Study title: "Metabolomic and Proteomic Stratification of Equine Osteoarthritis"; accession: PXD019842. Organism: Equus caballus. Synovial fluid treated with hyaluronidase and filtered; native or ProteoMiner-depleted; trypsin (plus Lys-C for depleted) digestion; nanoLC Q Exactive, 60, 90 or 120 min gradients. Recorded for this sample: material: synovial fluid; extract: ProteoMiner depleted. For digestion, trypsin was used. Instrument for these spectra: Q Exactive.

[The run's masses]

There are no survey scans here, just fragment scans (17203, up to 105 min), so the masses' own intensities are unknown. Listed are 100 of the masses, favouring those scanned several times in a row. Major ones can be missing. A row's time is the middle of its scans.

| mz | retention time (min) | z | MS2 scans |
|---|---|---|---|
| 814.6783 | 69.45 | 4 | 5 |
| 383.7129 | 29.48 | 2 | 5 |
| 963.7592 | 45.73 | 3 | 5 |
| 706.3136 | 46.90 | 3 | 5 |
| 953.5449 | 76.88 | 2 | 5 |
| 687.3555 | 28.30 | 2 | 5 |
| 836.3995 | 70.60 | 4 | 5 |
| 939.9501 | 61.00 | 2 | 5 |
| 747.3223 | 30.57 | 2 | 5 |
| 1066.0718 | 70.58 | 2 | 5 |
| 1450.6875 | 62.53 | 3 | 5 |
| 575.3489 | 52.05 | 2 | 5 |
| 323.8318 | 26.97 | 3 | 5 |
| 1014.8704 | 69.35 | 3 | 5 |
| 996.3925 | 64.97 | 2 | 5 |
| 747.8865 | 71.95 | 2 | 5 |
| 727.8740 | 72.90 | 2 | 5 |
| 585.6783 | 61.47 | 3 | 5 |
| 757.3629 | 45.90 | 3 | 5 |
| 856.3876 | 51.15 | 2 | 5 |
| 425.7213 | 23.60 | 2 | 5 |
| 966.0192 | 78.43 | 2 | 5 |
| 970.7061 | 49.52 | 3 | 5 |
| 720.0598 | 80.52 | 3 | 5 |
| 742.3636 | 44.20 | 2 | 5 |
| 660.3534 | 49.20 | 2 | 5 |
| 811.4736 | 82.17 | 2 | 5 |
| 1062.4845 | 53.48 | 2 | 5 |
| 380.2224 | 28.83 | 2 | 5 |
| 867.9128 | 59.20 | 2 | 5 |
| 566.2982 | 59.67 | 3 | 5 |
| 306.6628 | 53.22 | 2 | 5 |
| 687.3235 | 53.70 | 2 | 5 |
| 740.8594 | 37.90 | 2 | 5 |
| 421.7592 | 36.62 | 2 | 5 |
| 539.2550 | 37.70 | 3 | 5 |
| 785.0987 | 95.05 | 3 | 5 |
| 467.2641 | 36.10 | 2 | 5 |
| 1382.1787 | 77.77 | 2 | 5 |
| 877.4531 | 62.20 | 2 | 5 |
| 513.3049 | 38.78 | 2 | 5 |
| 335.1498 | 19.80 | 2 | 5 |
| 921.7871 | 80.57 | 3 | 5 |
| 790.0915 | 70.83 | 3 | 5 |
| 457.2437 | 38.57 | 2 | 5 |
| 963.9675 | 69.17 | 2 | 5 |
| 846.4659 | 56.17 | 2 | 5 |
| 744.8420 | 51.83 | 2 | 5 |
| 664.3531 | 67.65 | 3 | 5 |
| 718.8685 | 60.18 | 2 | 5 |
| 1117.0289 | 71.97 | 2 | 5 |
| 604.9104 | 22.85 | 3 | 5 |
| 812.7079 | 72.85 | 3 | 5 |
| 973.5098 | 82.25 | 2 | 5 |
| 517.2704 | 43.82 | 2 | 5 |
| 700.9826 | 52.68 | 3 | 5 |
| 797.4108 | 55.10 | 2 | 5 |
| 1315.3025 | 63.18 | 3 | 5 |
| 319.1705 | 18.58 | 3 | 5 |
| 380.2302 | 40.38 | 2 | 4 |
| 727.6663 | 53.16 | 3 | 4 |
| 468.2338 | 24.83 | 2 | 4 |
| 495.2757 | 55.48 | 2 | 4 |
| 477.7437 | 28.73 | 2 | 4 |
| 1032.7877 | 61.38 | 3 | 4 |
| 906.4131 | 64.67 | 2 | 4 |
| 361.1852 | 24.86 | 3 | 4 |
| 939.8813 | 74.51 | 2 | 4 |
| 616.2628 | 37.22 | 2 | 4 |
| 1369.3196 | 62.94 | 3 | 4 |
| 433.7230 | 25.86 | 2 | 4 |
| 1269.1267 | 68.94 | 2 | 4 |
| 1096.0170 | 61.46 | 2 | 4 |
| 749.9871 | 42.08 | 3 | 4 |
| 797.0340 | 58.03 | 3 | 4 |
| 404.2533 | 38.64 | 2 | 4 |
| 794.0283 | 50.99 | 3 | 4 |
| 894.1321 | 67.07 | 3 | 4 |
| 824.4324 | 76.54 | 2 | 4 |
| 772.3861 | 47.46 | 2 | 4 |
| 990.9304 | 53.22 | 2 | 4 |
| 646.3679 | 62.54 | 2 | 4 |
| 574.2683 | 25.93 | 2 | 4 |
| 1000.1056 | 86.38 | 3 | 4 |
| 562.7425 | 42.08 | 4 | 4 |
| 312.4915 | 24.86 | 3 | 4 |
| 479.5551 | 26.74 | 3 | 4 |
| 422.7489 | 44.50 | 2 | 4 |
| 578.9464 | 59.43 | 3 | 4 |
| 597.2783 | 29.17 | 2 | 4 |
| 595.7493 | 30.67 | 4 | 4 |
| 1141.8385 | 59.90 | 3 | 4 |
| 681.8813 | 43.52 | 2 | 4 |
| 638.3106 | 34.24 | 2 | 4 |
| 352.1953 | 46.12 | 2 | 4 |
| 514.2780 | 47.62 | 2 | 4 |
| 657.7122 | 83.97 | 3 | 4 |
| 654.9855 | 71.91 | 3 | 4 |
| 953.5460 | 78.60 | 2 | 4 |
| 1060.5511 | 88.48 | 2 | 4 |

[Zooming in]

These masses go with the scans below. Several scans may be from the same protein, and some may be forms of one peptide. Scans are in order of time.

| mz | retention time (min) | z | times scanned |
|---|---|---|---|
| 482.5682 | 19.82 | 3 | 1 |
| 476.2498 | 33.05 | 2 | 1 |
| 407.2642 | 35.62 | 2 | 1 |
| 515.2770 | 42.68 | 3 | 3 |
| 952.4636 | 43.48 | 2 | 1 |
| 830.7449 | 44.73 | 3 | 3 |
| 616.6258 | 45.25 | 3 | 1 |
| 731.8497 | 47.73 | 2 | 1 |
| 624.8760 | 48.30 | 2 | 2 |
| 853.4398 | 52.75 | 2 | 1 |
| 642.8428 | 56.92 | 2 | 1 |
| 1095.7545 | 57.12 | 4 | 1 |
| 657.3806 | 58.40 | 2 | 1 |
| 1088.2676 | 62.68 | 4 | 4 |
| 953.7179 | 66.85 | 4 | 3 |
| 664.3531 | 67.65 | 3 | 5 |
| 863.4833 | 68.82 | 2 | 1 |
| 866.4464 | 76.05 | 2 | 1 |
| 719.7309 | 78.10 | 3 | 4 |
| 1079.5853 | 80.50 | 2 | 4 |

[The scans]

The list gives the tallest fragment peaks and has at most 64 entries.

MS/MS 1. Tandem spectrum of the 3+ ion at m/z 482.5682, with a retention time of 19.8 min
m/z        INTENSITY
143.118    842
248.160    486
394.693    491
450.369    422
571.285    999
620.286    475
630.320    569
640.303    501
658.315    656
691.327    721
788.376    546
Peak annotations:
| m/z | ion |
|---|---|
| 248.160 | y2 +TK |
| 620.286 | y5 +ENE |
| 691.327 | y6 +A |
| 788.376 | y7 +P |
| 394.693 | y7^2+ |
| 571.285 | b5 |
| 658.315 | b6 +S |
| 640.303 | b6-H2O |
| 630.320 | a6 |
Sequence: VREGESPAENETK [90%]
Source protein: Caveolae associated protein 2 (CAVIN2, A0A9L0RPJ3)

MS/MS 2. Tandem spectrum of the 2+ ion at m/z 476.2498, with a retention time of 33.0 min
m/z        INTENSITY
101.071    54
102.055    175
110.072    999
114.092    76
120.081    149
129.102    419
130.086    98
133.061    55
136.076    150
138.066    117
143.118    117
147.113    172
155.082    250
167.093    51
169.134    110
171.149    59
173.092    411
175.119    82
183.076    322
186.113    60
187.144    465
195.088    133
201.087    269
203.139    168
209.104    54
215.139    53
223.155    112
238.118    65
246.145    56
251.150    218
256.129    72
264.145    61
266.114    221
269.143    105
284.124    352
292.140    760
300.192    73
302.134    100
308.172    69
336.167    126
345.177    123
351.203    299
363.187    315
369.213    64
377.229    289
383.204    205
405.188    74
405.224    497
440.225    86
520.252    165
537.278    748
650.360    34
Peak annotations:
| m/z | ion |
|---|---|
| 133.061 | y1 +N |
| 246.145 | y2 +L |
| 383.204 | y3 +H |
| 440.225 | y4 +G |
| 537.278 | y5 +P |
| 269.143 | y5^2+ |
| 650.360 | y6 +I |
| 201.087 | b2 +EA |
| 302.134 | b3 +T |
| 520.252 | y5-NH3 |
| 183.076 | b2-H2O |
| 284.124 | b3-H2O |
| 102.055 | a1 |
| 173.092 | a2 |
| 292.140 | internal PGH |
| 308.172 | internal GHL |
| 369.213 | internal TIPG |
| 405.224 | internal IPGH |
| 110.072 | H immonium |
Sequence: EATIPGHLN [99%]
Source protein: Fibronectin (FN1, Q28377)

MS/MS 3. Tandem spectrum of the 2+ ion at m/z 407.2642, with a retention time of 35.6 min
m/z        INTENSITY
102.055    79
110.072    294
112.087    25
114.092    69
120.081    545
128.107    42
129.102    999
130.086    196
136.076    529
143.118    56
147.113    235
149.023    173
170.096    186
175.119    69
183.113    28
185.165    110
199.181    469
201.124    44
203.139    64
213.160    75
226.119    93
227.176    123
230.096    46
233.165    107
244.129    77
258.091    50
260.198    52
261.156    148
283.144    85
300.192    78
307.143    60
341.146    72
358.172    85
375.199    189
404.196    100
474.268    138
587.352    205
Peak annotations:
| m/z | ion |
|---|---|
| 147.113 | y1 +K |
| 261.156 | y2 +N |
| 375.199 | y3 +N |
| 474.268 | y4 +V |
| 587.352 | y5 +L |
| 227.176 | b2 +LI |
| 129.102 | y1-H2O |
| 130.086 | y1-NH3 |
| 244.129 | y2-NH3 |
| 358.172 | y3-NH3 |
| 199.181 | a2 |
Sequence: LILVNNK [99%]
Source protein: Decorin (DCN, O46542)

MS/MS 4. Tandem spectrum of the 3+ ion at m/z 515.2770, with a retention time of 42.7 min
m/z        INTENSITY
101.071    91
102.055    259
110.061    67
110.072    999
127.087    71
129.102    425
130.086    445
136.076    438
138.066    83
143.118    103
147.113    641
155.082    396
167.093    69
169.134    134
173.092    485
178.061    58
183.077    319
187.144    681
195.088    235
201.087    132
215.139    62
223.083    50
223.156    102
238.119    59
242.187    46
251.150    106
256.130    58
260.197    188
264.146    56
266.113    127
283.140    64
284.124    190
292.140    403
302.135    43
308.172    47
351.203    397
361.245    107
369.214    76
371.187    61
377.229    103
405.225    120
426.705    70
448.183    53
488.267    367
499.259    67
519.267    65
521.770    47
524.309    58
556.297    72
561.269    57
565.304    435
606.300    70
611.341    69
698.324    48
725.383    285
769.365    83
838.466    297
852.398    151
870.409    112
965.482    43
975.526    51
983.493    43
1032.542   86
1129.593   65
Relative to scan 2, the neutral mass is about 592.32 Da heavier. Shared peaks include that scan's b2 and b3. Shifted by that mass: scan 2's y1 to 725.383 (y6 here), y2 to 838.466 (y7 here), y3 to 975.526 (y8 here), y4 to 1032.542 (y9 here), y5 to 1129.593 (y10 here).
Peak annotations:
| m/z | ion |
|---|---|
| 147.113 | y1 +K |
| 260.197 | y2 +I |
| 361.245 | y3 +T |
| 524.309 | y4 +Y |
| 611.341 | y5 +S |
| 725.383 | y6 +N |
| 838.466 | y7 +L |
| 975.526 | y8 +H |
| 488.267 | y8^2+ |
| 1032.542 | y9 +G |
| 1129.593 | y10 +P |
| 565.304 | y10^2+ |
| 201.087 | b2 +EA |
| 302.135 | b3 +T |
| 129.102 | y1-H2O |
| 130.086 | y1-NH3 |
| 242.187 | y2-H2O |
| 556.297 | y10-H2O^2+ |
| 183.077 | b2-H2O |
| 284.124 | b3-H2O |
| 102.055 | a1 |
| 173.092 | a2 |
| 127.087 | internal PG-CO |
| 155.082 | internal PG |
| 167.093 | internal GH-CO |
| 187.144 | internal TI-CO |
| 195.088 | internal GH |
| 215.139 | internal TI |
| 223.156 | internal HL-CO |
| 251.150 | internal HL |
| 292.140 | internal PGH |
| 308.172 | internal GHL |
| 369.214 | internal TIPG |
| 405.225 | internal IPGH |
| 519.267 | internal PGHLN |
| 606.300 | internal PGHLNS |
| 110.072 | H immonium |
| 136.076 | Y immonium |
Sequence: EATIPGHLNSYTIK [99%]
Source protein: Fibronectin (FN1, Q28377)

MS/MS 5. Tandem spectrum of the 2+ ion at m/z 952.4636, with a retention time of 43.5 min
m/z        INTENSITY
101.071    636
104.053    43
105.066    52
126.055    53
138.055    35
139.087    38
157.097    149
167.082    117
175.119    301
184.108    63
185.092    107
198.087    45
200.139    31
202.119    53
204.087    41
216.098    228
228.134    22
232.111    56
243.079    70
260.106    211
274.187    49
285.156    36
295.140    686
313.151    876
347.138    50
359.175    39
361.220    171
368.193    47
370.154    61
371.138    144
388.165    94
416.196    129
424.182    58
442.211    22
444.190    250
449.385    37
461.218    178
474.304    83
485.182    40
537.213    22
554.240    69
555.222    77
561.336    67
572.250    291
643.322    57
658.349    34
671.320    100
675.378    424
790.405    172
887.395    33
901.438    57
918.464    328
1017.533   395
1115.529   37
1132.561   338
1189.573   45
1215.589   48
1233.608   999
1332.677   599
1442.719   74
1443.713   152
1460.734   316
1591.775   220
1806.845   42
Peak annotations:
| m/z | ion |
|---|---|
| 175.119 | y1 +R |
| 274.187 | y2 +V |
| 361.220 | y3 +S |
| 474.304 | y4 +I |
| 561.336 | y5 +S |
| 675.378 | y6 +N |
| 790.405 | y7 +D |
| 918.464 | y8 +Q |
| 1017.533 | y9 +V |
| 1132.561 | y10 +D |
| 1233.608 | y11 +T |
| 1332.677 | y12 +V |
| 1460.734 | y13 +Q |
| 1591.775 | y14 +M |
| 185.092 | b2 +PS |
| 313.151 | b3 +Q |
| 444.190 | b4 +M |
| 572.250 | b5 +Q |
| 671.320 | b6 +V |
| 887.395 | b8 +TD |
| 658.349 | y6-NH3 |
| 901.438 | y8-NH3 |
| 1115.529 | y10-NH3 |
| 1215.589 | y11-H2O |
| 1442.719 | y13-H2O |
| 1443.713 | y13-NH3 |
| 167.082 | b2-H2O |
| 295.140 | b3-H2O |
| 554.240 | b5-H2O |
| 555.222 | b5-NH3 |
| 157.097 | a2 |
| 285.156 | a3 |
| 416.196 | a4 |
| 643.322 | a6 |
| 198.087 | internal SQ-H2O |
| 200.139 | internal QV-CO |
| 216.098 | internal SQ |
| 228.134 | internal QV |
| 232.111 | internal QM-CO |
| 260.106 | internal QM |
| 347.138 | internal SQM |
| 359.175 | internal MQV |
| 388.165 | internal QMQ |
| 101.071 | Q immonium |
| 104.053 | M immonium |
Sequence: PSQMQVTDVQDNSISVR [99%]
Source protein: Fibronectin (FN1, Q28377)

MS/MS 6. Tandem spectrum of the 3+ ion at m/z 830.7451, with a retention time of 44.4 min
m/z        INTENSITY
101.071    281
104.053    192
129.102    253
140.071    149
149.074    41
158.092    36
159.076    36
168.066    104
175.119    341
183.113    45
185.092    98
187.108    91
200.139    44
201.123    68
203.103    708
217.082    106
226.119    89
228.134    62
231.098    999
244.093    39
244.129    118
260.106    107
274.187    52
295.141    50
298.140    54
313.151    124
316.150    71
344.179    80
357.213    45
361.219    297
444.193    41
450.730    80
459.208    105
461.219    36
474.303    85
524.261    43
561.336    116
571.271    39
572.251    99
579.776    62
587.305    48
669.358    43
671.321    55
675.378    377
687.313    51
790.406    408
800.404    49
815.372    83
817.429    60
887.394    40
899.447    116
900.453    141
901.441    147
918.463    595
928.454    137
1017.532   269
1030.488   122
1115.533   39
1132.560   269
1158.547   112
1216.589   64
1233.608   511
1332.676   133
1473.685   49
Against scan 5, this peptide measures about 586.30 Da heavier. Shared peaks include scan 5's y5, y6, y7, y8, y9, y10, y11 and y12. Moved by the same mass: scan 5's b3 to 899.447 (b8 here), b4 to 1030.488 (b9 here), b5 to 1158.547 (b10 here), b8 to 1473.685 (b13 here).
Peak annotations:
| m/z | ion |
|---|---|
| 175.119 | y1 +R |
| 274.187 | y2 +V |
| 361.219 | y3 +S |
| 474.303 | y4 +I |
| 561.336 | y5 +S |
| 675.378 | y6 +N |
| 790.406 | y7 +D |
| 918.463 | y8 +Q |
| 1017.532 | y9 +V |
| 1132.560 | y10 +D |
| 1233.608 | y11 +T |
| 1332.676 | y12 +V |
| 231.098 | b2 +TE |
| 344.179 | b3 +I |
| 459.208 | b4 +D |
| 587.305 | b5 +K |
| 899.447 | b8 +PSQ |
| 1030.488 | b9 +M |
| 1158.547 | b10 +Q |
| 579.776 | b10^2+ |
| 1473.685 | b13 +VTD |
| 158.092 | y1-NH3 |
| 900.453 | y8-H2O |
| 901.441 | y8-NH3 |
| 450.730 | y8-H2O^2+ |
| 1115.533 | y10-NH3 |
| 1216.589 | y11-NH3 |
| 671.321 | b12-NH3^2+ |
| 203.103 | a2 |
| 183.113 | internal VT-H2O |
| 185.092 | internal PS |
| 187.108 | internal SV |
| 200.139 | internal QV-CO |
| 201.123 | internal VT |
| 217.082 | internal TD |
| 228.134 | internal QV |
| 244.093 | internal QD |
| 244.129 | internal DK |
| 260.106 | internal QM |
| 295.141 | internal PSQ-H2O |
| 298.140 | internal VTD-H2O |
| 313.151 | internal PSQ |
| 316.150 | internal VTD |
| 357.213 | internal IDK |
| 444.193 | internal PSQM |
| 572.251 | internal PSQMQ |
| 101.071 | Q immonium |
| 104.053 | M immonium |
Sequence: TEIDKPSQMQVTDVQDNSISVR [99%]
Source protein: Fibronectin (FN1, Q28377)

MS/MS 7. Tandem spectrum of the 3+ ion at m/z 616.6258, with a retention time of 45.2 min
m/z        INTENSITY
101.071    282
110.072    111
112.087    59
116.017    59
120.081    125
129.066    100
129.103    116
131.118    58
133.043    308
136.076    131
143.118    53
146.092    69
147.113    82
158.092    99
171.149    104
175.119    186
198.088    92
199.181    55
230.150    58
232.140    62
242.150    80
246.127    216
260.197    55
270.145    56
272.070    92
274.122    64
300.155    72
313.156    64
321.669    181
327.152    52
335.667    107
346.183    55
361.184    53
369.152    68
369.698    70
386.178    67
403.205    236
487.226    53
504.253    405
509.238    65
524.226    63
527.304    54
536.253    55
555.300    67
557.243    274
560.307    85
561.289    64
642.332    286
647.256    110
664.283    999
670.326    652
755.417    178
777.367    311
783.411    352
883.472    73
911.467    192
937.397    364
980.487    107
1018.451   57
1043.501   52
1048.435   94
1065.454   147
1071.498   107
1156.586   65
Peak annotations:
| m/z | ion |
|---|---|
| 175.119 | y1 +R |
| 232.140 | y2 +G |
| 346.183 | y3 +N |
| 403.205 | y4 +G |
| 504.253 | y5 +T |
| 664.283 | y6 +C(cam) |
| 777.367 | y7 +I |
| 937.397 | y8 +C(cam) |
| 1065.454 | y9 +Q |
| 386.178 | b3 +DNR |
| 557.243 | b5 +GN |
| 670.326 | b6 +L |
| 335.667 | b6^2+ |
| 783.411 | b7 +L |
| 911.467 | b8 +Q |
| 1071.498 | b9 +C(cam) |
| 536.253 | b9^2+ |
| 158.092 | y1-NH3 |
| 487.226 | y5-NH3 |
| 647.256 | y6-NH3 |
| 1048.435 | y9-NH3 |
| 524.226 | y9-H2O^2+ |
| 369.152 | b3-NH3 |
| 327.152 | b6-NH3^2+ |
| 642.332 | a6 |
| 755.417 | a7 |
| 883.472 | a8 |
| 1043.501 | a9 |
| 242.150 | internal LQ |
| 246.127 | internal C(cam)I-CO |
| 274.122 | internal C(cam)I |
| 101.071 | Q immonium |
| 112.087 | R-NH3 immonium |
| 133.043 | C(cam) immonium |
Sequence: DNRGNLLQC(cam)IC(cam)TGNGR [99%]
Source protein: Fibronectin (FN1, Q28377)

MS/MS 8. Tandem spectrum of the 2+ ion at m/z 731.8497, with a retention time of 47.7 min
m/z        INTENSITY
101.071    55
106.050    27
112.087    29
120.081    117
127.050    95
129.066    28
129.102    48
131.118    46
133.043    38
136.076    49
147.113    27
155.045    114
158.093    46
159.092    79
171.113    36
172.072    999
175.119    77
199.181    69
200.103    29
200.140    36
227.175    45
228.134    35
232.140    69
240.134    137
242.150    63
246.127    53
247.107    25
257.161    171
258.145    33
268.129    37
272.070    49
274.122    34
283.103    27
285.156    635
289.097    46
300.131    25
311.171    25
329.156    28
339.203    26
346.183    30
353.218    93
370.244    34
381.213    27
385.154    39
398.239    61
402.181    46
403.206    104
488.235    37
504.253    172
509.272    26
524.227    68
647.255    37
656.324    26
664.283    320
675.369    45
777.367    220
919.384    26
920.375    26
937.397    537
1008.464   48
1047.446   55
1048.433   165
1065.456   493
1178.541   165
Compared with scan 7, this peptide measures about 385.17 Da lighter. Recurring here: scan 7's y2, y3, y4, y5, y6, y7, y8 and y9. Moved by the same mass: that scan's b5 to 172.072 (b2 here), b6 to 285.156 (b3 here), b7 to 398.239 (b4 here).
Peak annotations:
| m/z | ion |
|---|---|
| 175.119 | y1 +R |
| 232.140 | y2 +G |
| 346.183 | y3 +N |
| 403.206 | y4 +G |
| 504.253 | y5 +T |
| 664.283 | y6 +C(cam) |
| 777.367 | y7 +I |
| 937.397 | y8 +C(cam) |
| 1065.456 | y9 +Q |
| 1178.541 | y10 +L |
| 172.072 | b2 +GN |
| 285.156 | b3 +L |
| 398.239 | b4 +L |
| 158.093 | y1-NH3 |
| 329.156 | y3-NH3 |
| 647.255 | y6-NH3 |
| 919.384 | y8-H2O |
| 920.375 | y8-NH3 |
| 1047.446 | y9-H2O |
| 1048.433 | y9-NH3 |
| 524.227 | y9-H2O^2+ |
| 155.045 | b2-NH3 |
| 268.129 | b3-NH3 |
| 381.213 | b4-NH3 |
| 509.272 | b5-NH3 |
| 257.161 | a3 |
| 370.244 | a4 |
| 199.181 | internal LL-CO |
| 200.140 | internal NL-CO |
| 227.175 | internal LL |
| 228.134 | internal NL |
| 242.150 | internal LQ |
| 246.127 | internal C(cam)I-CO |
| 274.122 | internal C(cam)I |
| 289.097 | internal QC(cam) |
| 402.181 | internal LQC(cam) |
| 101.071 | Q immonium |
| 112.087 | R-NH3 immonium |
| 133.043 | C(cam) immonium |
Sequence: GNLLQC(cam)IC(cam)TGNGR [99%]
Source protein: Fibronectin (FN1, Q28377)

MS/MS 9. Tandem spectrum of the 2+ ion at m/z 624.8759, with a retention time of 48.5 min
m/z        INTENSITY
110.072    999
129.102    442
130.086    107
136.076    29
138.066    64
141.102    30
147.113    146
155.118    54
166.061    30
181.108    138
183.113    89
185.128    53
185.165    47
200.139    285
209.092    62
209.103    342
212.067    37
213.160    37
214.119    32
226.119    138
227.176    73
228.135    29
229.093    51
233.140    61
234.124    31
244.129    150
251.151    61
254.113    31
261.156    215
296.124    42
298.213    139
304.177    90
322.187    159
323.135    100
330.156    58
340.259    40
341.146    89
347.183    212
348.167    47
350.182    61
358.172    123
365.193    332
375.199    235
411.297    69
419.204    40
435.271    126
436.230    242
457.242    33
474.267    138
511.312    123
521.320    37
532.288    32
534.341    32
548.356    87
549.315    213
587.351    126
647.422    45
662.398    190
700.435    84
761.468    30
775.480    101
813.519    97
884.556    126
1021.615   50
Against scan 3, the neutral mass is about 435.22 Da heavier. Recurring here: scan 3's y1, y2, y3, y4 and y5. Moved by the same mass: scan 3's b2 to 662.398 (b6 here).
Peak annotations:
| m/z | ion |
|---|---|
| 147.113 | y1 +K |
| 261.156 | y2 +N |
| 375.199 | y3 +N |
| 474.267 | y4 +V |
| 587.351 | y5 +L |
| 700.435 | y6 +I |
| 813.519 | y7 +L |
| 884.556 | y8 +A |
| 1021.615 | y9 +H |
| 511.312 | y9^2+ |
| 228.135 | b2 +NL |
| 365.193 | b3 +H |
| 436.230 | b4 +A |
| 549.315 | b5 +L |
| 662.398 | b6 +I |
| 775.480 | b7 +L |
| 129.102 | y1-H2O |
| 130.086 | y1-NH3 |
| 244.129 | y2-NH3 |
| 358.172 | y3-NH3 |
| 457.242 | y4-NH3 |
| 347.183 | b3-H2O |
| 348.167 | b3-NH3 |
| 419.204 | b4-NH3 |
| 532.288 | b5-NH3 |
| 200.139 | a2 |
| 521.320 | a5 |
| 181.108 | internal HA-CO |
| 185.128 | internal AL |
| 185.165 | internal LV-CO |
| 209.103 | internal HA |
| 213.160 | internal LV |
| 214.119 | internal VN |
| 227.176 | internal LI |
| 229.093 | internal NN |
| 251.151 | internal LH |
| 298.213 | internal ALI |
| 322.187 | internal LHA |
| 340.259 | internal LIL |
| 411.297 | internal ALIL |
| 435.271 | internal LHAL |
| 110.072 | H immonium |
Sequence: NLHALILVNNK [99%]
Source protein: Decorin (DCN, O46542)

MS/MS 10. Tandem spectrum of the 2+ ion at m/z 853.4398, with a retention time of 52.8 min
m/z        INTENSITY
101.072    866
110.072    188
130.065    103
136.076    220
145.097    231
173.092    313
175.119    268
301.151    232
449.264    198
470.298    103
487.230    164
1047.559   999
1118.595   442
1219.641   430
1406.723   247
Peak annotations:
| m/z | ion |
|---|---|
| 175.119 | y1 +R |
| 1047.559 | y9 |
| 1118.595 | y10 +A |
| 1219.641 | y11 +T |
| 173.092 | b2 +TA |
| 301.151 | b3 +Q |
| 487.230 | b4 +W |
| 145.097 | a2 |
| 101.072 | Q immonium |
| 136.076 | Y immonium |
Sequence: TAQWTAPNVQLTGYR [90%]
Source protein: Fibronectin (FN1, Q28377)

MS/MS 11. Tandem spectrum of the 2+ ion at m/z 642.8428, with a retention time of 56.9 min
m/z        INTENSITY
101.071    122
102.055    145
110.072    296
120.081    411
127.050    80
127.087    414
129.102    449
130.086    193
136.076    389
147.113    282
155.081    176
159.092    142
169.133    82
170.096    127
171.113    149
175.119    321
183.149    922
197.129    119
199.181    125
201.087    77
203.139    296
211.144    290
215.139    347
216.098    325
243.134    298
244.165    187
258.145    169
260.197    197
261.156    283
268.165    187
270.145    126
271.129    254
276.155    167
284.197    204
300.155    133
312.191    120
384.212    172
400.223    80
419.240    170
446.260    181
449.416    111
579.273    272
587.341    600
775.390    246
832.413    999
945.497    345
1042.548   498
Peak annotations:
| m/z | ion |
|---|---|
| 175.119 | y1 +R |
| 419.240 | y3 +PF |
| 579.273 | y4 +C(cam) |
| 775.390 | y6 +PV |
| 832.413 | y7 +G |
| 945.497 | y8 +L |
| 1042.548 | y9 +P |
| 243.134 | b2 +LE |
| 215.139 | a2 |
| 312.191 | a3 |
| 268.165 | internal PLG |
| 102.055 | E immonium |
| 120.081 | F immonium |
Sequence: LEPLGPVC(cam)PFR [99%]
Source protein: Decorin (DCN, O46542)

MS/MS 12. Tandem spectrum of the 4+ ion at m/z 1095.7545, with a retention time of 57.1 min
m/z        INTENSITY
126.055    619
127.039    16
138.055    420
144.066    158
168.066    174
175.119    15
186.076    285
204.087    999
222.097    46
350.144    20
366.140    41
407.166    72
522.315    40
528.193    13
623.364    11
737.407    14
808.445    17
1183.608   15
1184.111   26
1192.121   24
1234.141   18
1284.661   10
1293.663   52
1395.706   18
Peak annotations:
| m/z | ion |
|---|---|
| 175.119 | y1 +R |
| 522.315 | y4 +PHL |
| 623.364 | y5 +T |
| 737.407 | y6 +N |
| 808.445 | y7 +A |
| 138.055 | HexNAc fragment |
| 144.066 | HexNAc fragment |
| 168.066 | HexNAc-2H2O |
| 186.076 | HexNAc-H2O |
| 204.087 | HexNAc |
| 366.140 | HexHexNAc |
| 528.193 | Hex2HexNAc |
| 1192.121 | Y0^2+ |
| 1293.663 | Y1^2+ |
Sequence: LGLSFNSISAVDNGSLANTPHLR with an N-glycan of about 1997 Da, composition not settled [90%]
Source protein: Decorin (DCN, O46542)

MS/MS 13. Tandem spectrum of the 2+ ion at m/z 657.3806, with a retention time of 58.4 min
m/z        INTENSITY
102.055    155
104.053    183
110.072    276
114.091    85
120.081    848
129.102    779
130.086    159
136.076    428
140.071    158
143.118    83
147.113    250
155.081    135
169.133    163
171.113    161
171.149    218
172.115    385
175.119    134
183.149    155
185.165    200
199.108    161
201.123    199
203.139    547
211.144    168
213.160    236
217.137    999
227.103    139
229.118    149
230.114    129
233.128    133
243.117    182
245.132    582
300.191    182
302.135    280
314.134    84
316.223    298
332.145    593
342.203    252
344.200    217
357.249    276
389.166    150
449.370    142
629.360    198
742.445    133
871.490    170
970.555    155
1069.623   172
Peak annotations:
| m/z | ion |
|---|---|
| 147.113 | y1 +K |
| 357.249 | y3 +PL |
| 629.360 | y6 +GTN |
| 742.445 | y7 +L |
| 871.490 | y8 +E |
| 970.555 | y9 +V |
| 1069.623 | y10 +V |
| 245.132 | b2 +MI |
| 344.200 | b3 +V |
| 129.102 | y1-H2O |
| 130.086 | y1-NH3 |
| 217.137 | a2 |
| 342.203 | internal VEL |
| 102.055 | E immonium |
| 104.053 | M immonium |
Sequence: MIVVELGTNPLK [99%]
Source protein: Decorin (DCN, O46542)

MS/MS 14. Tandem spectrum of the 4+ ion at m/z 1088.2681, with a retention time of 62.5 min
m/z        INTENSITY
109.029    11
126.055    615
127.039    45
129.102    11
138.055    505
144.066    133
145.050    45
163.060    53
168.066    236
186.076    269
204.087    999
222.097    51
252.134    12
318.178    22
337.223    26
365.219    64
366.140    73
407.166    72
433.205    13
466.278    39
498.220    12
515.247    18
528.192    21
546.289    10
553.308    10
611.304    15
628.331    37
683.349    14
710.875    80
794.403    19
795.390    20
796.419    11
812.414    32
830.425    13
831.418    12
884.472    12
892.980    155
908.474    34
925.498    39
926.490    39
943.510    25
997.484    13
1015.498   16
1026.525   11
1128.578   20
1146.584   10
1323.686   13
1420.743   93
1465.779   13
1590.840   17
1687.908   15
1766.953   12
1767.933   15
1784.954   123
Peak annotations: none made
Sequence: no reliable match

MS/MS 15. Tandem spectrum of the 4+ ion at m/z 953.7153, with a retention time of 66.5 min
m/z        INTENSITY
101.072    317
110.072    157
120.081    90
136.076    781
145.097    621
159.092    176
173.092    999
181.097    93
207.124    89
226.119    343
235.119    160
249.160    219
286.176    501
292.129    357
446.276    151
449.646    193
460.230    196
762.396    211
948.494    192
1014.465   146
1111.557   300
Peak annotations:
| m/z | ion |
|---|---|
| 446.276 | y3 +WLK |
| 762.396 | y6 +GMQ |
| 948.494 | y8 +SV |
| 1111.557 | y9 +Y |
| 173.092 | b2 +TA |
| 286.176 | b3 +I |
| 145.097 | a2 |
| 207.124 | internal PH-CO |
| 226.119 | internal QP |
| 235.119 | internal PH |
| 292.129 | internal YQ |
| 460.230 | internal PQPH |
| 101.072 | Q immonium |
| 110.072 | H immonium |
| 136.076 | Y immonium |
| 159.092 | W immonium |
Sequence: TAIYQPQPHPQPAPYGHC(cam)VTDSGVVYSVGMQWLK [60%]; other [40%]
Source protein: Fibronectin (FN1, Q28377), if the peptide is right

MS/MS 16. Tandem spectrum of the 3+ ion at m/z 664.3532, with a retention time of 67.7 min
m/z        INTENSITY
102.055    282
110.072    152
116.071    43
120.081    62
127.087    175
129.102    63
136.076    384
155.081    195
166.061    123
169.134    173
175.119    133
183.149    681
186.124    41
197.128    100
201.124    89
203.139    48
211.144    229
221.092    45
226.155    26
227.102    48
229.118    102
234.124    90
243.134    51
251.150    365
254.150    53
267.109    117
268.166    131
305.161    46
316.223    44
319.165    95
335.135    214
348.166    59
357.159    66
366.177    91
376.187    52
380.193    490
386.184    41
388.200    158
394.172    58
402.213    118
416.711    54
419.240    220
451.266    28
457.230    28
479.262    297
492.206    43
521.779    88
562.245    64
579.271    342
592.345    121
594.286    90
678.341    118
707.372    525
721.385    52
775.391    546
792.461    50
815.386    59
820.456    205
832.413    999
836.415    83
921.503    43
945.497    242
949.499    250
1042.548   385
Compared with scan 11, this peptide measures about 706.37 Da heavier. The peaks in common include that scan's y1, y3, y4, y6, y7, y8 and y9. Shifted by that mass: that scan's b2 to 949.499 (b8 here).
Peak annotations:
| m/z | ion |
|---|---|
| 175.119 | y1 +R |
| 419.240 | y3 +PF |
| 579.271 | y4 +C(cam) |
| 678.341 | y5 +V |
| 775.391 | y6 +P |
| 388.200 | y6^2+ |
| 832.413 | y7 +G |
| 416.711 | y7^2+ |
| 945.497 | y8 +L |
| 1042.548 | y9 +P |
| 521.779 | y9^2+ |
| 251.150 | b2 +IH |
| 380.193 | b3 +E |
| 479.262 | b4 +V |
| 592.345 | b5 +L |
| 707.372 | b6 +D |
| 820.456 | b7 +L |
| 949.499 | b8 +E |
| 305.161 | y2-NH3 |
| 402.213 | y3-NH3 |
| 562.245 | y4-NH3 |
| 815.386 | y7-NH3 |
| 451.266 | a4 |
| 792.461 | a7 |
| 921.503 | a8 |
| 127.087 | internal GP-CO |
| 155.081 | internal GP |
| 169.134 | internal PV-CO |
| 183.149 | internal PL-CO |
| 197.128 | internal PV |
| 201.124 | internal EV-CO |
| 211.144 | internal PL |
| 227.102 | internal EP |
| 229.118 | internal EV |
| 243.134 | internal LE |
| 254.150 | internal GPV |
| 267.109 | internal HE |
| 268.166 | internal PLG |
| 348.166 | internal HEV-H2O |
| 357.159 | internal PVC(cam) |
| 366.177 | internal HEV |
| 457.230 | internal EVLD |
| 102.055 | E immonium |
| 110.072 | H immonium |
| 120.081 | F immonium |
Sequence: IHEVLDLEPLGPVC(cam)PFR [99%]
Source protein: Decorin (DCN, O46542)

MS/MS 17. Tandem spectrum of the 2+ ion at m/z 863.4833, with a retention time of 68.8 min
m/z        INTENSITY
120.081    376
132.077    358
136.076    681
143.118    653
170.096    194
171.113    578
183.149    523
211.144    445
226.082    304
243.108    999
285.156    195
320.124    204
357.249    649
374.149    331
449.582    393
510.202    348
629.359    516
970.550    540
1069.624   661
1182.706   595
Compared with scan 13, this peptide measures about 412.21 Da heavier. Recurring here: scan 13's y3, y6, y9 and y10.
Peak annotations:
| m/z | ion |
|---|---|
| 357.249 | y3 +PLK |
| 629.359 | y6 +GTN |
| 970.550 | y9 +VEL |
| 1069.624 | y10 +V |
| 1182.706 | y11 +I |
| 171.113 | b2 +GL |
| 285.156 | b3 +N |
| 143.118 | a2 |
| 183.149 | internal PL-CO |
| 211.144 | internal PL |
| 243.108 | internal NQ |
| 374.149 | internal NQM |
Sequence: GLNQMIVVELGTNPLK [90%]
Source protein: Decorin (DCN, O46542)

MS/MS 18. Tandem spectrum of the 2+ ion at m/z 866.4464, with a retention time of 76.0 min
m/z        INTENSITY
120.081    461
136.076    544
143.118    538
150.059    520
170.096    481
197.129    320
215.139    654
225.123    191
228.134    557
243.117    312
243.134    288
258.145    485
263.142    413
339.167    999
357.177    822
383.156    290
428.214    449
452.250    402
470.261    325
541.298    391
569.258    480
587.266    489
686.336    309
Peak annotations:
| m/z | ion |
|---|---|
| 150.059 | y1 +M |
| 263.142 | y2 +L |
| 243.134 | b2 +EI |
| 357.177 | b3 +N |
| 470.261 | b4 +L |
| 541.298 | b5 +A |
| 225.123 | b2-H2O |
| 339.167 | b3-H2O |
| 452.250 | b4-H2O |
| 215.139 | a2 |
| 228.134 | internal IN |
| 258.145 | internal SGL |
| 587.266 | internal PDSTSV |
Sequence: EINLAPDSTSVVVSGLM [90%]
Source protein: Fibronectin (FN1, Q28377)

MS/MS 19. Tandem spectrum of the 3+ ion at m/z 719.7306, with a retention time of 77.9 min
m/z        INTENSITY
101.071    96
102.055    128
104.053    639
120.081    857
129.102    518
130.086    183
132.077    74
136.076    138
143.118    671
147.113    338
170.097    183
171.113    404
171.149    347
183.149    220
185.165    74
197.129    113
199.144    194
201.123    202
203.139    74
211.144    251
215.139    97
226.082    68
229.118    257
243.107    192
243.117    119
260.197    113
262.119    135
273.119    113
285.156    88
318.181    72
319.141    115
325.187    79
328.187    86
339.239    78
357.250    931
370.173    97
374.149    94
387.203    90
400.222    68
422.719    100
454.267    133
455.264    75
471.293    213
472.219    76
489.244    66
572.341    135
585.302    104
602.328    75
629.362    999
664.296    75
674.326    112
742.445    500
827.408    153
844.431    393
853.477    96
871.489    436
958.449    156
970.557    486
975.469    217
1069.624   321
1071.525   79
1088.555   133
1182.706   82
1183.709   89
Against scan 17, the neutral mass is about 431.22 Da heavier. Shared peaks include scan 17's y3, y6, y9, y10 and y11. Shifted by that mass: scan 17's b2 to 602.328 (b6 here).
Peak annotations:
| m/z | ion |
|---|---|
| 147.113 | y1 +K |
| 260.197 | y2 +L |
| 357.250 | y3 +P |
| 471.293 | y4 +N |
| 572.341 | y5 +T |
| 629.362 | y6 +G |
| 742.445 | y7 +L |
| 871.489 | y8 +E |
| 970.557 | y9 +V |
| 1069.624 | y10 +V |
| 1182.706 | y11 +I |
| 171.113 | b2 +AV |
| 318.181 | b3 +F |
| 489.244 | b5 +NG |
| 602.328 | b6 +L |
| 844.431 | b8 +NQ |
| 975.469 | b9 +M |
| 1088.555 | b10 +I |
| 129.102 | y1-H2O |
| 130.086 | y1-NH3 |
| 339.239 | y3-H2O |
| 454.267 | y4-NH3 |
| 853.477 | y8-H2O |
| 472.219 | b5-NH3 |
| 585.302 | b6-NH3 |
| 827.408 | b8-NH3 |
| 958.449 | b9-NH3 |
| 1071.525 | b10-NH3 |
| 143.118 | a2 |
| 171.149 | internal VV-CO |
| 183.149 | internal PL-CO |
| 199.144 | internal VV |
| 201.123 | internal VE-CO |
| 211.144 | internal PL |
| 229.118 | internal VE |
| 243.107 | internal NQ |
| 262.119 | internal FN |
| 273.119 | internal GTN |
| 285.156 | internal NGL |
| 319.141 | internal FNG |
| 325.187 | internal NPL |
| 328.187 | internal VVE |
| 370.173 | internal GTNP |
| 374.149 | internal NQM |
| 101.071 | Q immonium |
| 102.055 | E immonium |
| 104.053 | M immonium |
| 120.081 | F immonium |
| 1183.709 | y11 M+1 |
Sequence: AVFNGLNQMIVVELGTNPLK [99%]
Source protein: Decorin (DCN, O46542)

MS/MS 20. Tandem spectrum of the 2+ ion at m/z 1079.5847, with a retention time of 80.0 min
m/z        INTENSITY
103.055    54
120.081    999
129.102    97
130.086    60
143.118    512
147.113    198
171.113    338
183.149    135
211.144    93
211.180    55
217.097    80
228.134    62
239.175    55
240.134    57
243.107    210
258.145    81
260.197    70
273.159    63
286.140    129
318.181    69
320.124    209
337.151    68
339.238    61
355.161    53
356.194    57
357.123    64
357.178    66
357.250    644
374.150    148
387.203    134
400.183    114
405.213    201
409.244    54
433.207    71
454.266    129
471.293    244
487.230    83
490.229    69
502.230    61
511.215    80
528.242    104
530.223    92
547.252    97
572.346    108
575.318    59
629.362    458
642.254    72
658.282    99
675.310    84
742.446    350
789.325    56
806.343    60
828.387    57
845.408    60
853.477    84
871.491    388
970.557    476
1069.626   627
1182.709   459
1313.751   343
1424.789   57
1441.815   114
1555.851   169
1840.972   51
Relative to scan 19, the neutral mass is about 0.98 Da heavier. Shared peaks include that scan's y4, y5, y6, y7, y8, y9, y10 and y11. Shifted by that mass: scan 19's b5 to 490.229, b8 to 845.408.
Peak annotations:
| m/z | ion |
|---|---|
| 147.113 | y1 +K |
| 260.197 | y2 +L |
| 357.250 | y3 +P |
| 471.293 | y4 +N |
| 572.346 | y5 +T |
| 629.362 | y6 +G |
| 742.446 | y7 +L |
| 871.491 | y8 +E |
| 970.557 | y9 +V |
| 1069.626 | y10 +V |
| 1182.709 | y11 +I |
| 1313.751 | y12 +M |
| 1441.815 | y13 +Q |
| 1555.851 | y14 +N |
| 1840.972 | y17 +N(deam)GL |
| 171.113 | b2 +AV |
| 318.181 | b3 +F |
| 433.207 | b4 +N(deam) |
| 490.229 | b5 +G |
| 845.408 | b8 +LNQ |
| 129.102 | y1-H2O |
| 130.086 | y1-NH3 |
| 339.238 | y3-H2O |
| 454.266 | y4-NH3 |
| 853.477 | y8-H2O |
| 1424.789 | y13-NH3 |
| 828.387 | b8-NH3 |
| 143.118 | a2 |
| 405.213 | a4 |
| 183.149 | internal PL-CO |
| 211.144 | internal PL |
| 228.134 | internal LN |
| 243.107 | internal NQ |
| 286.140 | internal N(deam)GL |
| 320.124 | internal FN(deam)G |
| 356.194 | internal LNQ |
| 374.150 | internal NQM |
| 400.183 | internal N(deam)GLN |
| 487.230 | internal LNQM |
| 120.081 | F immonium |
Sequence: AVFN(deam)GLNQMIVVELGTNPLK [99%]
Source protein: Decorin (DCN, O46542)

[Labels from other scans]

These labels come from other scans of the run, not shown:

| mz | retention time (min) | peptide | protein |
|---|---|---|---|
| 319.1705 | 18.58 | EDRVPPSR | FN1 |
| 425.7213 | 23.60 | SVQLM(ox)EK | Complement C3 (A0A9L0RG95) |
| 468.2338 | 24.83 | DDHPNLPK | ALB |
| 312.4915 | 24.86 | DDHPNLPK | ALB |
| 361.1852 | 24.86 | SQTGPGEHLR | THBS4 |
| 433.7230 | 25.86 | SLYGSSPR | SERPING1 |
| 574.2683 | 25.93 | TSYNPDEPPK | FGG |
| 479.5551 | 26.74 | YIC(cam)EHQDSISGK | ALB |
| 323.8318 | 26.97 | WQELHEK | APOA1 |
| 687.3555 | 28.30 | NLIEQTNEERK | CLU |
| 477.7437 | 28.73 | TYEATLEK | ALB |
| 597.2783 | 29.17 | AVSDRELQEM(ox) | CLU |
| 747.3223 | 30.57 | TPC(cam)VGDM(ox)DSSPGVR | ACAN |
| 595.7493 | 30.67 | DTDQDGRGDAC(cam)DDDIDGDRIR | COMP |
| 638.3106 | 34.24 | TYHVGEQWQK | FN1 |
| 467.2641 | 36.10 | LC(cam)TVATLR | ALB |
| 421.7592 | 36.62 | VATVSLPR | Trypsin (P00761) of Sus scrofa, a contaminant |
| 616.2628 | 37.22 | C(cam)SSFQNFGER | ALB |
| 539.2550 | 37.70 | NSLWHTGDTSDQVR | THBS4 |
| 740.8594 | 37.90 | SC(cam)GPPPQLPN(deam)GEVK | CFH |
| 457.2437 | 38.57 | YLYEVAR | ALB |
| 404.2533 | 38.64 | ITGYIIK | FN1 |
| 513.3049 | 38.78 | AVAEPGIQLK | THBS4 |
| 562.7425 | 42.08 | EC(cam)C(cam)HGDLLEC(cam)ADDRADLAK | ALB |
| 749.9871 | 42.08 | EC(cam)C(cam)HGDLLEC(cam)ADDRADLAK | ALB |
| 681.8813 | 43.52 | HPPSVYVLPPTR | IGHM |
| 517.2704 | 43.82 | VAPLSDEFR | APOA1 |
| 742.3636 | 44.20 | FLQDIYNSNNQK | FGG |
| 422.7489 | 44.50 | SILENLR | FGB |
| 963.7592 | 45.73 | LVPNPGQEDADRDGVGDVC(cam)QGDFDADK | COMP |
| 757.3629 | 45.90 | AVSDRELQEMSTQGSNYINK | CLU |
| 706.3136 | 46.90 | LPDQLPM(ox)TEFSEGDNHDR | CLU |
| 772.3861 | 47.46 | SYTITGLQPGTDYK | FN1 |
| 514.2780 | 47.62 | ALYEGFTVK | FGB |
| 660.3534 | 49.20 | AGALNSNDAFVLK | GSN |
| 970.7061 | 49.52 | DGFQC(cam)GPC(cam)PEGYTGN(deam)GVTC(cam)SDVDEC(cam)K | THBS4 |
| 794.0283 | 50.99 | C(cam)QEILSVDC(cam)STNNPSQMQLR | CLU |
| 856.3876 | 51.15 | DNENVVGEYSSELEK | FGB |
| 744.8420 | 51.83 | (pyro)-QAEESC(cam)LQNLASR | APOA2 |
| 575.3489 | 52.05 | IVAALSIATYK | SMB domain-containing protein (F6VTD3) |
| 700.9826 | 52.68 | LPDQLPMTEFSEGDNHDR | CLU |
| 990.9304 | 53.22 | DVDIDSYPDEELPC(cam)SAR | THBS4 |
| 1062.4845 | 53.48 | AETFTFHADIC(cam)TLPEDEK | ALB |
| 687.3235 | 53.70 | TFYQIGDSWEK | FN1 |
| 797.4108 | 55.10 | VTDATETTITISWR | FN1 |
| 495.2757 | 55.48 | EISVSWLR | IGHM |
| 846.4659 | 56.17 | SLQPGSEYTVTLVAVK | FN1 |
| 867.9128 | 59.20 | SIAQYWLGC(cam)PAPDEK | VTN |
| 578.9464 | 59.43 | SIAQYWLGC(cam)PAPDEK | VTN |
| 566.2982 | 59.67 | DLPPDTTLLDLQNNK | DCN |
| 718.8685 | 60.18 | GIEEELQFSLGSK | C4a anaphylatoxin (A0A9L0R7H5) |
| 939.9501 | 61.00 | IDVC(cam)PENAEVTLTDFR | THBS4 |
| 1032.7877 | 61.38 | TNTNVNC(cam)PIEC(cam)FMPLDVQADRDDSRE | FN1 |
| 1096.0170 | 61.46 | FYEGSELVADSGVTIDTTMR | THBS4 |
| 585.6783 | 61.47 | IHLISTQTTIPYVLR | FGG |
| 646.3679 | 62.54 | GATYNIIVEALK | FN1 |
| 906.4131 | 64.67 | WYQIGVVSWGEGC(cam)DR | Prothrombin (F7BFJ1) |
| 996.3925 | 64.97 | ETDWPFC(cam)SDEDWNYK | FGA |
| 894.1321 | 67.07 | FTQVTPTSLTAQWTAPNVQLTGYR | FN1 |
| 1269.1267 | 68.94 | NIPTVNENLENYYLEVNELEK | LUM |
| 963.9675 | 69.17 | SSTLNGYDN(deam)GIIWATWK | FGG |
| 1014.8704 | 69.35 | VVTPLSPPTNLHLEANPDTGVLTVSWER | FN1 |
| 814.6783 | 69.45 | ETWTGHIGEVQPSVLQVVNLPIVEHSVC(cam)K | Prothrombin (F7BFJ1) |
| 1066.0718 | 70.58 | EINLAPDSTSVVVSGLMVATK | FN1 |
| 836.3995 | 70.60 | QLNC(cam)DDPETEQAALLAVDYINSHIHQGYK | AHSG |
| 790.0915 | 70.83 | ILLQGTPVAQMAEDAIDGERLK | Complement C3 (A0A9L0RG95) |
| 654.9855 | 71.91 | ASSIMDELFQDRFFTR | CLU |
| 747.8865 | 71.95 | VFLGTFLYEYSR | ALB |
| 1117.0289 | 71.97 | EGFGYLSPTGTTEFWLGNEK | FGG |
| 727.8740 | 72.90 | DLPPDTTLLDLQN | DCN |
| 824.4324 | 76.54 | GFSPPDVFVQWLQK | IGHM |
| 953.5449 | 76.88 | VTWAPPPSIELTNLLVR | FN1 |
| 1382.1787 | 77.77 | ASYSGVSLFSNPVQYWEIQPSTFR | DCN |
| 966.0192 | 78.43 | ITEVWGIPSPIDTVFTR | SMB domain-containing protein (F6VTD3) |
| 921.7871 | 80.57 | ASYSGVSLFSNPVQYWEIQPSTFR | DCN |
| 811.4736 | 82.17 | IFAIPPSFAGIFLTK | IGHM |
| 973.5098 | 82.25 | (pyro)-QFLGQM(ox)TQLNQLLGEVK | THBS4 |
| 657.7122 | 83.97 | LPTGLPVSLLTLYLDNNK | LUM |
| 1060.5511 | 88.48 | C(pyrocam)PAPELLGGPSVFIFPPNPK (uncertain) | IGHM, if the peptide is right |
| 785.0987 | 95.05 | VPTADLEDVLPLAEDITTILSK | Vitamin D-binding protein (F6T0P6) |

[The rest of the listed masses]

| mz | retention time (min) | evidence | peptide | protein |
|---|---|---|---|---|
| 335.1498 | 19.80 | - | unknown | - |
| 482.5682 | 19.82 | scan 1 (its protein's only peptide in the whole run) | VREGESPAENETK | CAVIN2 (rests on one peptide) |
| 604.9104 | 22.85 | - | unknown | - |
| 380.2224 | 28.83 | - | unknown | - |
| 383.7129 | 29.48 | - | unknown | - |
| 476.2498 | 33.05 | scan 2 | EATIPGHLN | FN1 |
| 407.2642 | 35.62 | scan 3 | LILVNNK | DCN |
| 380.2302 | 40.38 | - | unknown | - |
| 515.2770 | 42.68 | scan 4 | EATIPGHLNSYTIK | FN1 |
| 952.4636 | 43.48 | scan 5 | PSQMQVTDVQDNSISVR | FN1 |
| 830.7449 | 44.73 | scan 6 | TEIDKPSQMQVTDVQDNSISVR | FN1 |
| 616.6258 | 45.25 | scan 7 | DNRGNLLQC(cam)IC(cam)TGNGR | FN1 |
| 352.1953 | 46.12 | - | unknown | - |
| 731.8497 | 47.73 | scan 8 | GNLLQC(cam)IC(cam)TGNGR | FN1 |
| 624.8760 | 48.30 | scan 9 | NLHALILVNNK | DCN |
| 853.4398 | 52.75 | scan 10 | TAQWTAPNVQLTGYR | FN1 |
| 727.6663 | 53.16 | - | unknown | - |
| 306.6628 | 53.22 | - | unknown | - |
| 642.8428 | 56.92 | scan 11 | LEPLGPVC(cam)PFR | DCN |
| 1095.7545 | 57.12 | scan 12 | LGLSFNSISAVDNGSLANTPHLR carrying about 1997 Da of N-glycan of unsettled composition | DCN |
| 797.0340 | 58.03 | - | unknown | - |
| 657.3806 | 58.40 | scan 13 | MIVVELGTNPLK | DCN |
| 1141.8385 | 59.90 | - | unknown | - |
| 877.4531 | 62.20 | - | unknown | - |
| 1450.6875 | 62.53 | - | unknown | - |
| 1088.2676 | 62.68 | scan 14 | unknown | - |
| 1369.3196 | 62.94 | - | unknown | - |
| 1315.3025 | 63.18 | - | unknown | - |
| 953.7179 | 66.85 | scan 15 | TAIYQPQPHPQPAPYGHC(cam)VTDSGVVYSVGMQWLK (uncertain) | FN1, if the peptide is right |
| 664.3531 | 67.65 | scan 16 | IHEVLDLEPLGPVC(cam)PFR | DCN |
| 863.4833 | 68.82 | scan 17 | GLNQMIVVELGTNPLK | DCN |
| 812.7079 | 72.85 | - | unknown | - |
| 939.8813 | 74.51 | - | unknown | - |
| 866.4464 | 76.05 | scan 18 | EINLAPDSTSVVVSGLM | FN1 |
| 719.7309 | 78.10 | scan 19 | AVFNGLNQMIVVELGTNPLK | DCN |
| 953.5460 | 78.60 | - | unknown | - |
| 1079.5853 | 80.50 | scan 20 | AVFN(deam)GLNQMIVVELGTNPLK | DCN |
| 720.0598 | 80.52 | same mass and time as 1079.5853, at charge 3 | AVFN(deam)GLNQMIVVELGTNPLK | DCN |
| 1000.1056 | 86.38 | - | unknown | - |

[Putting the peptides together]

- Scans 2, 4, 5, 6, 7, 8, 10 and 18: 8 peptides of Fibronectin (FN1, Q28377). These scans cover residues 250-265, 656-669, 1631-1652, 1830-1844 and 1858-1874 of its 2477 residues. Scan 15 may belong here too.
- Scans 3, 9, 11, 12, 13, 16, 17, 19 and 20: 8 peptides of Decorin (DCN, O46542). These scans cover residues 42-58, 107-117, 169-188 and 251-273 of its 360 residues.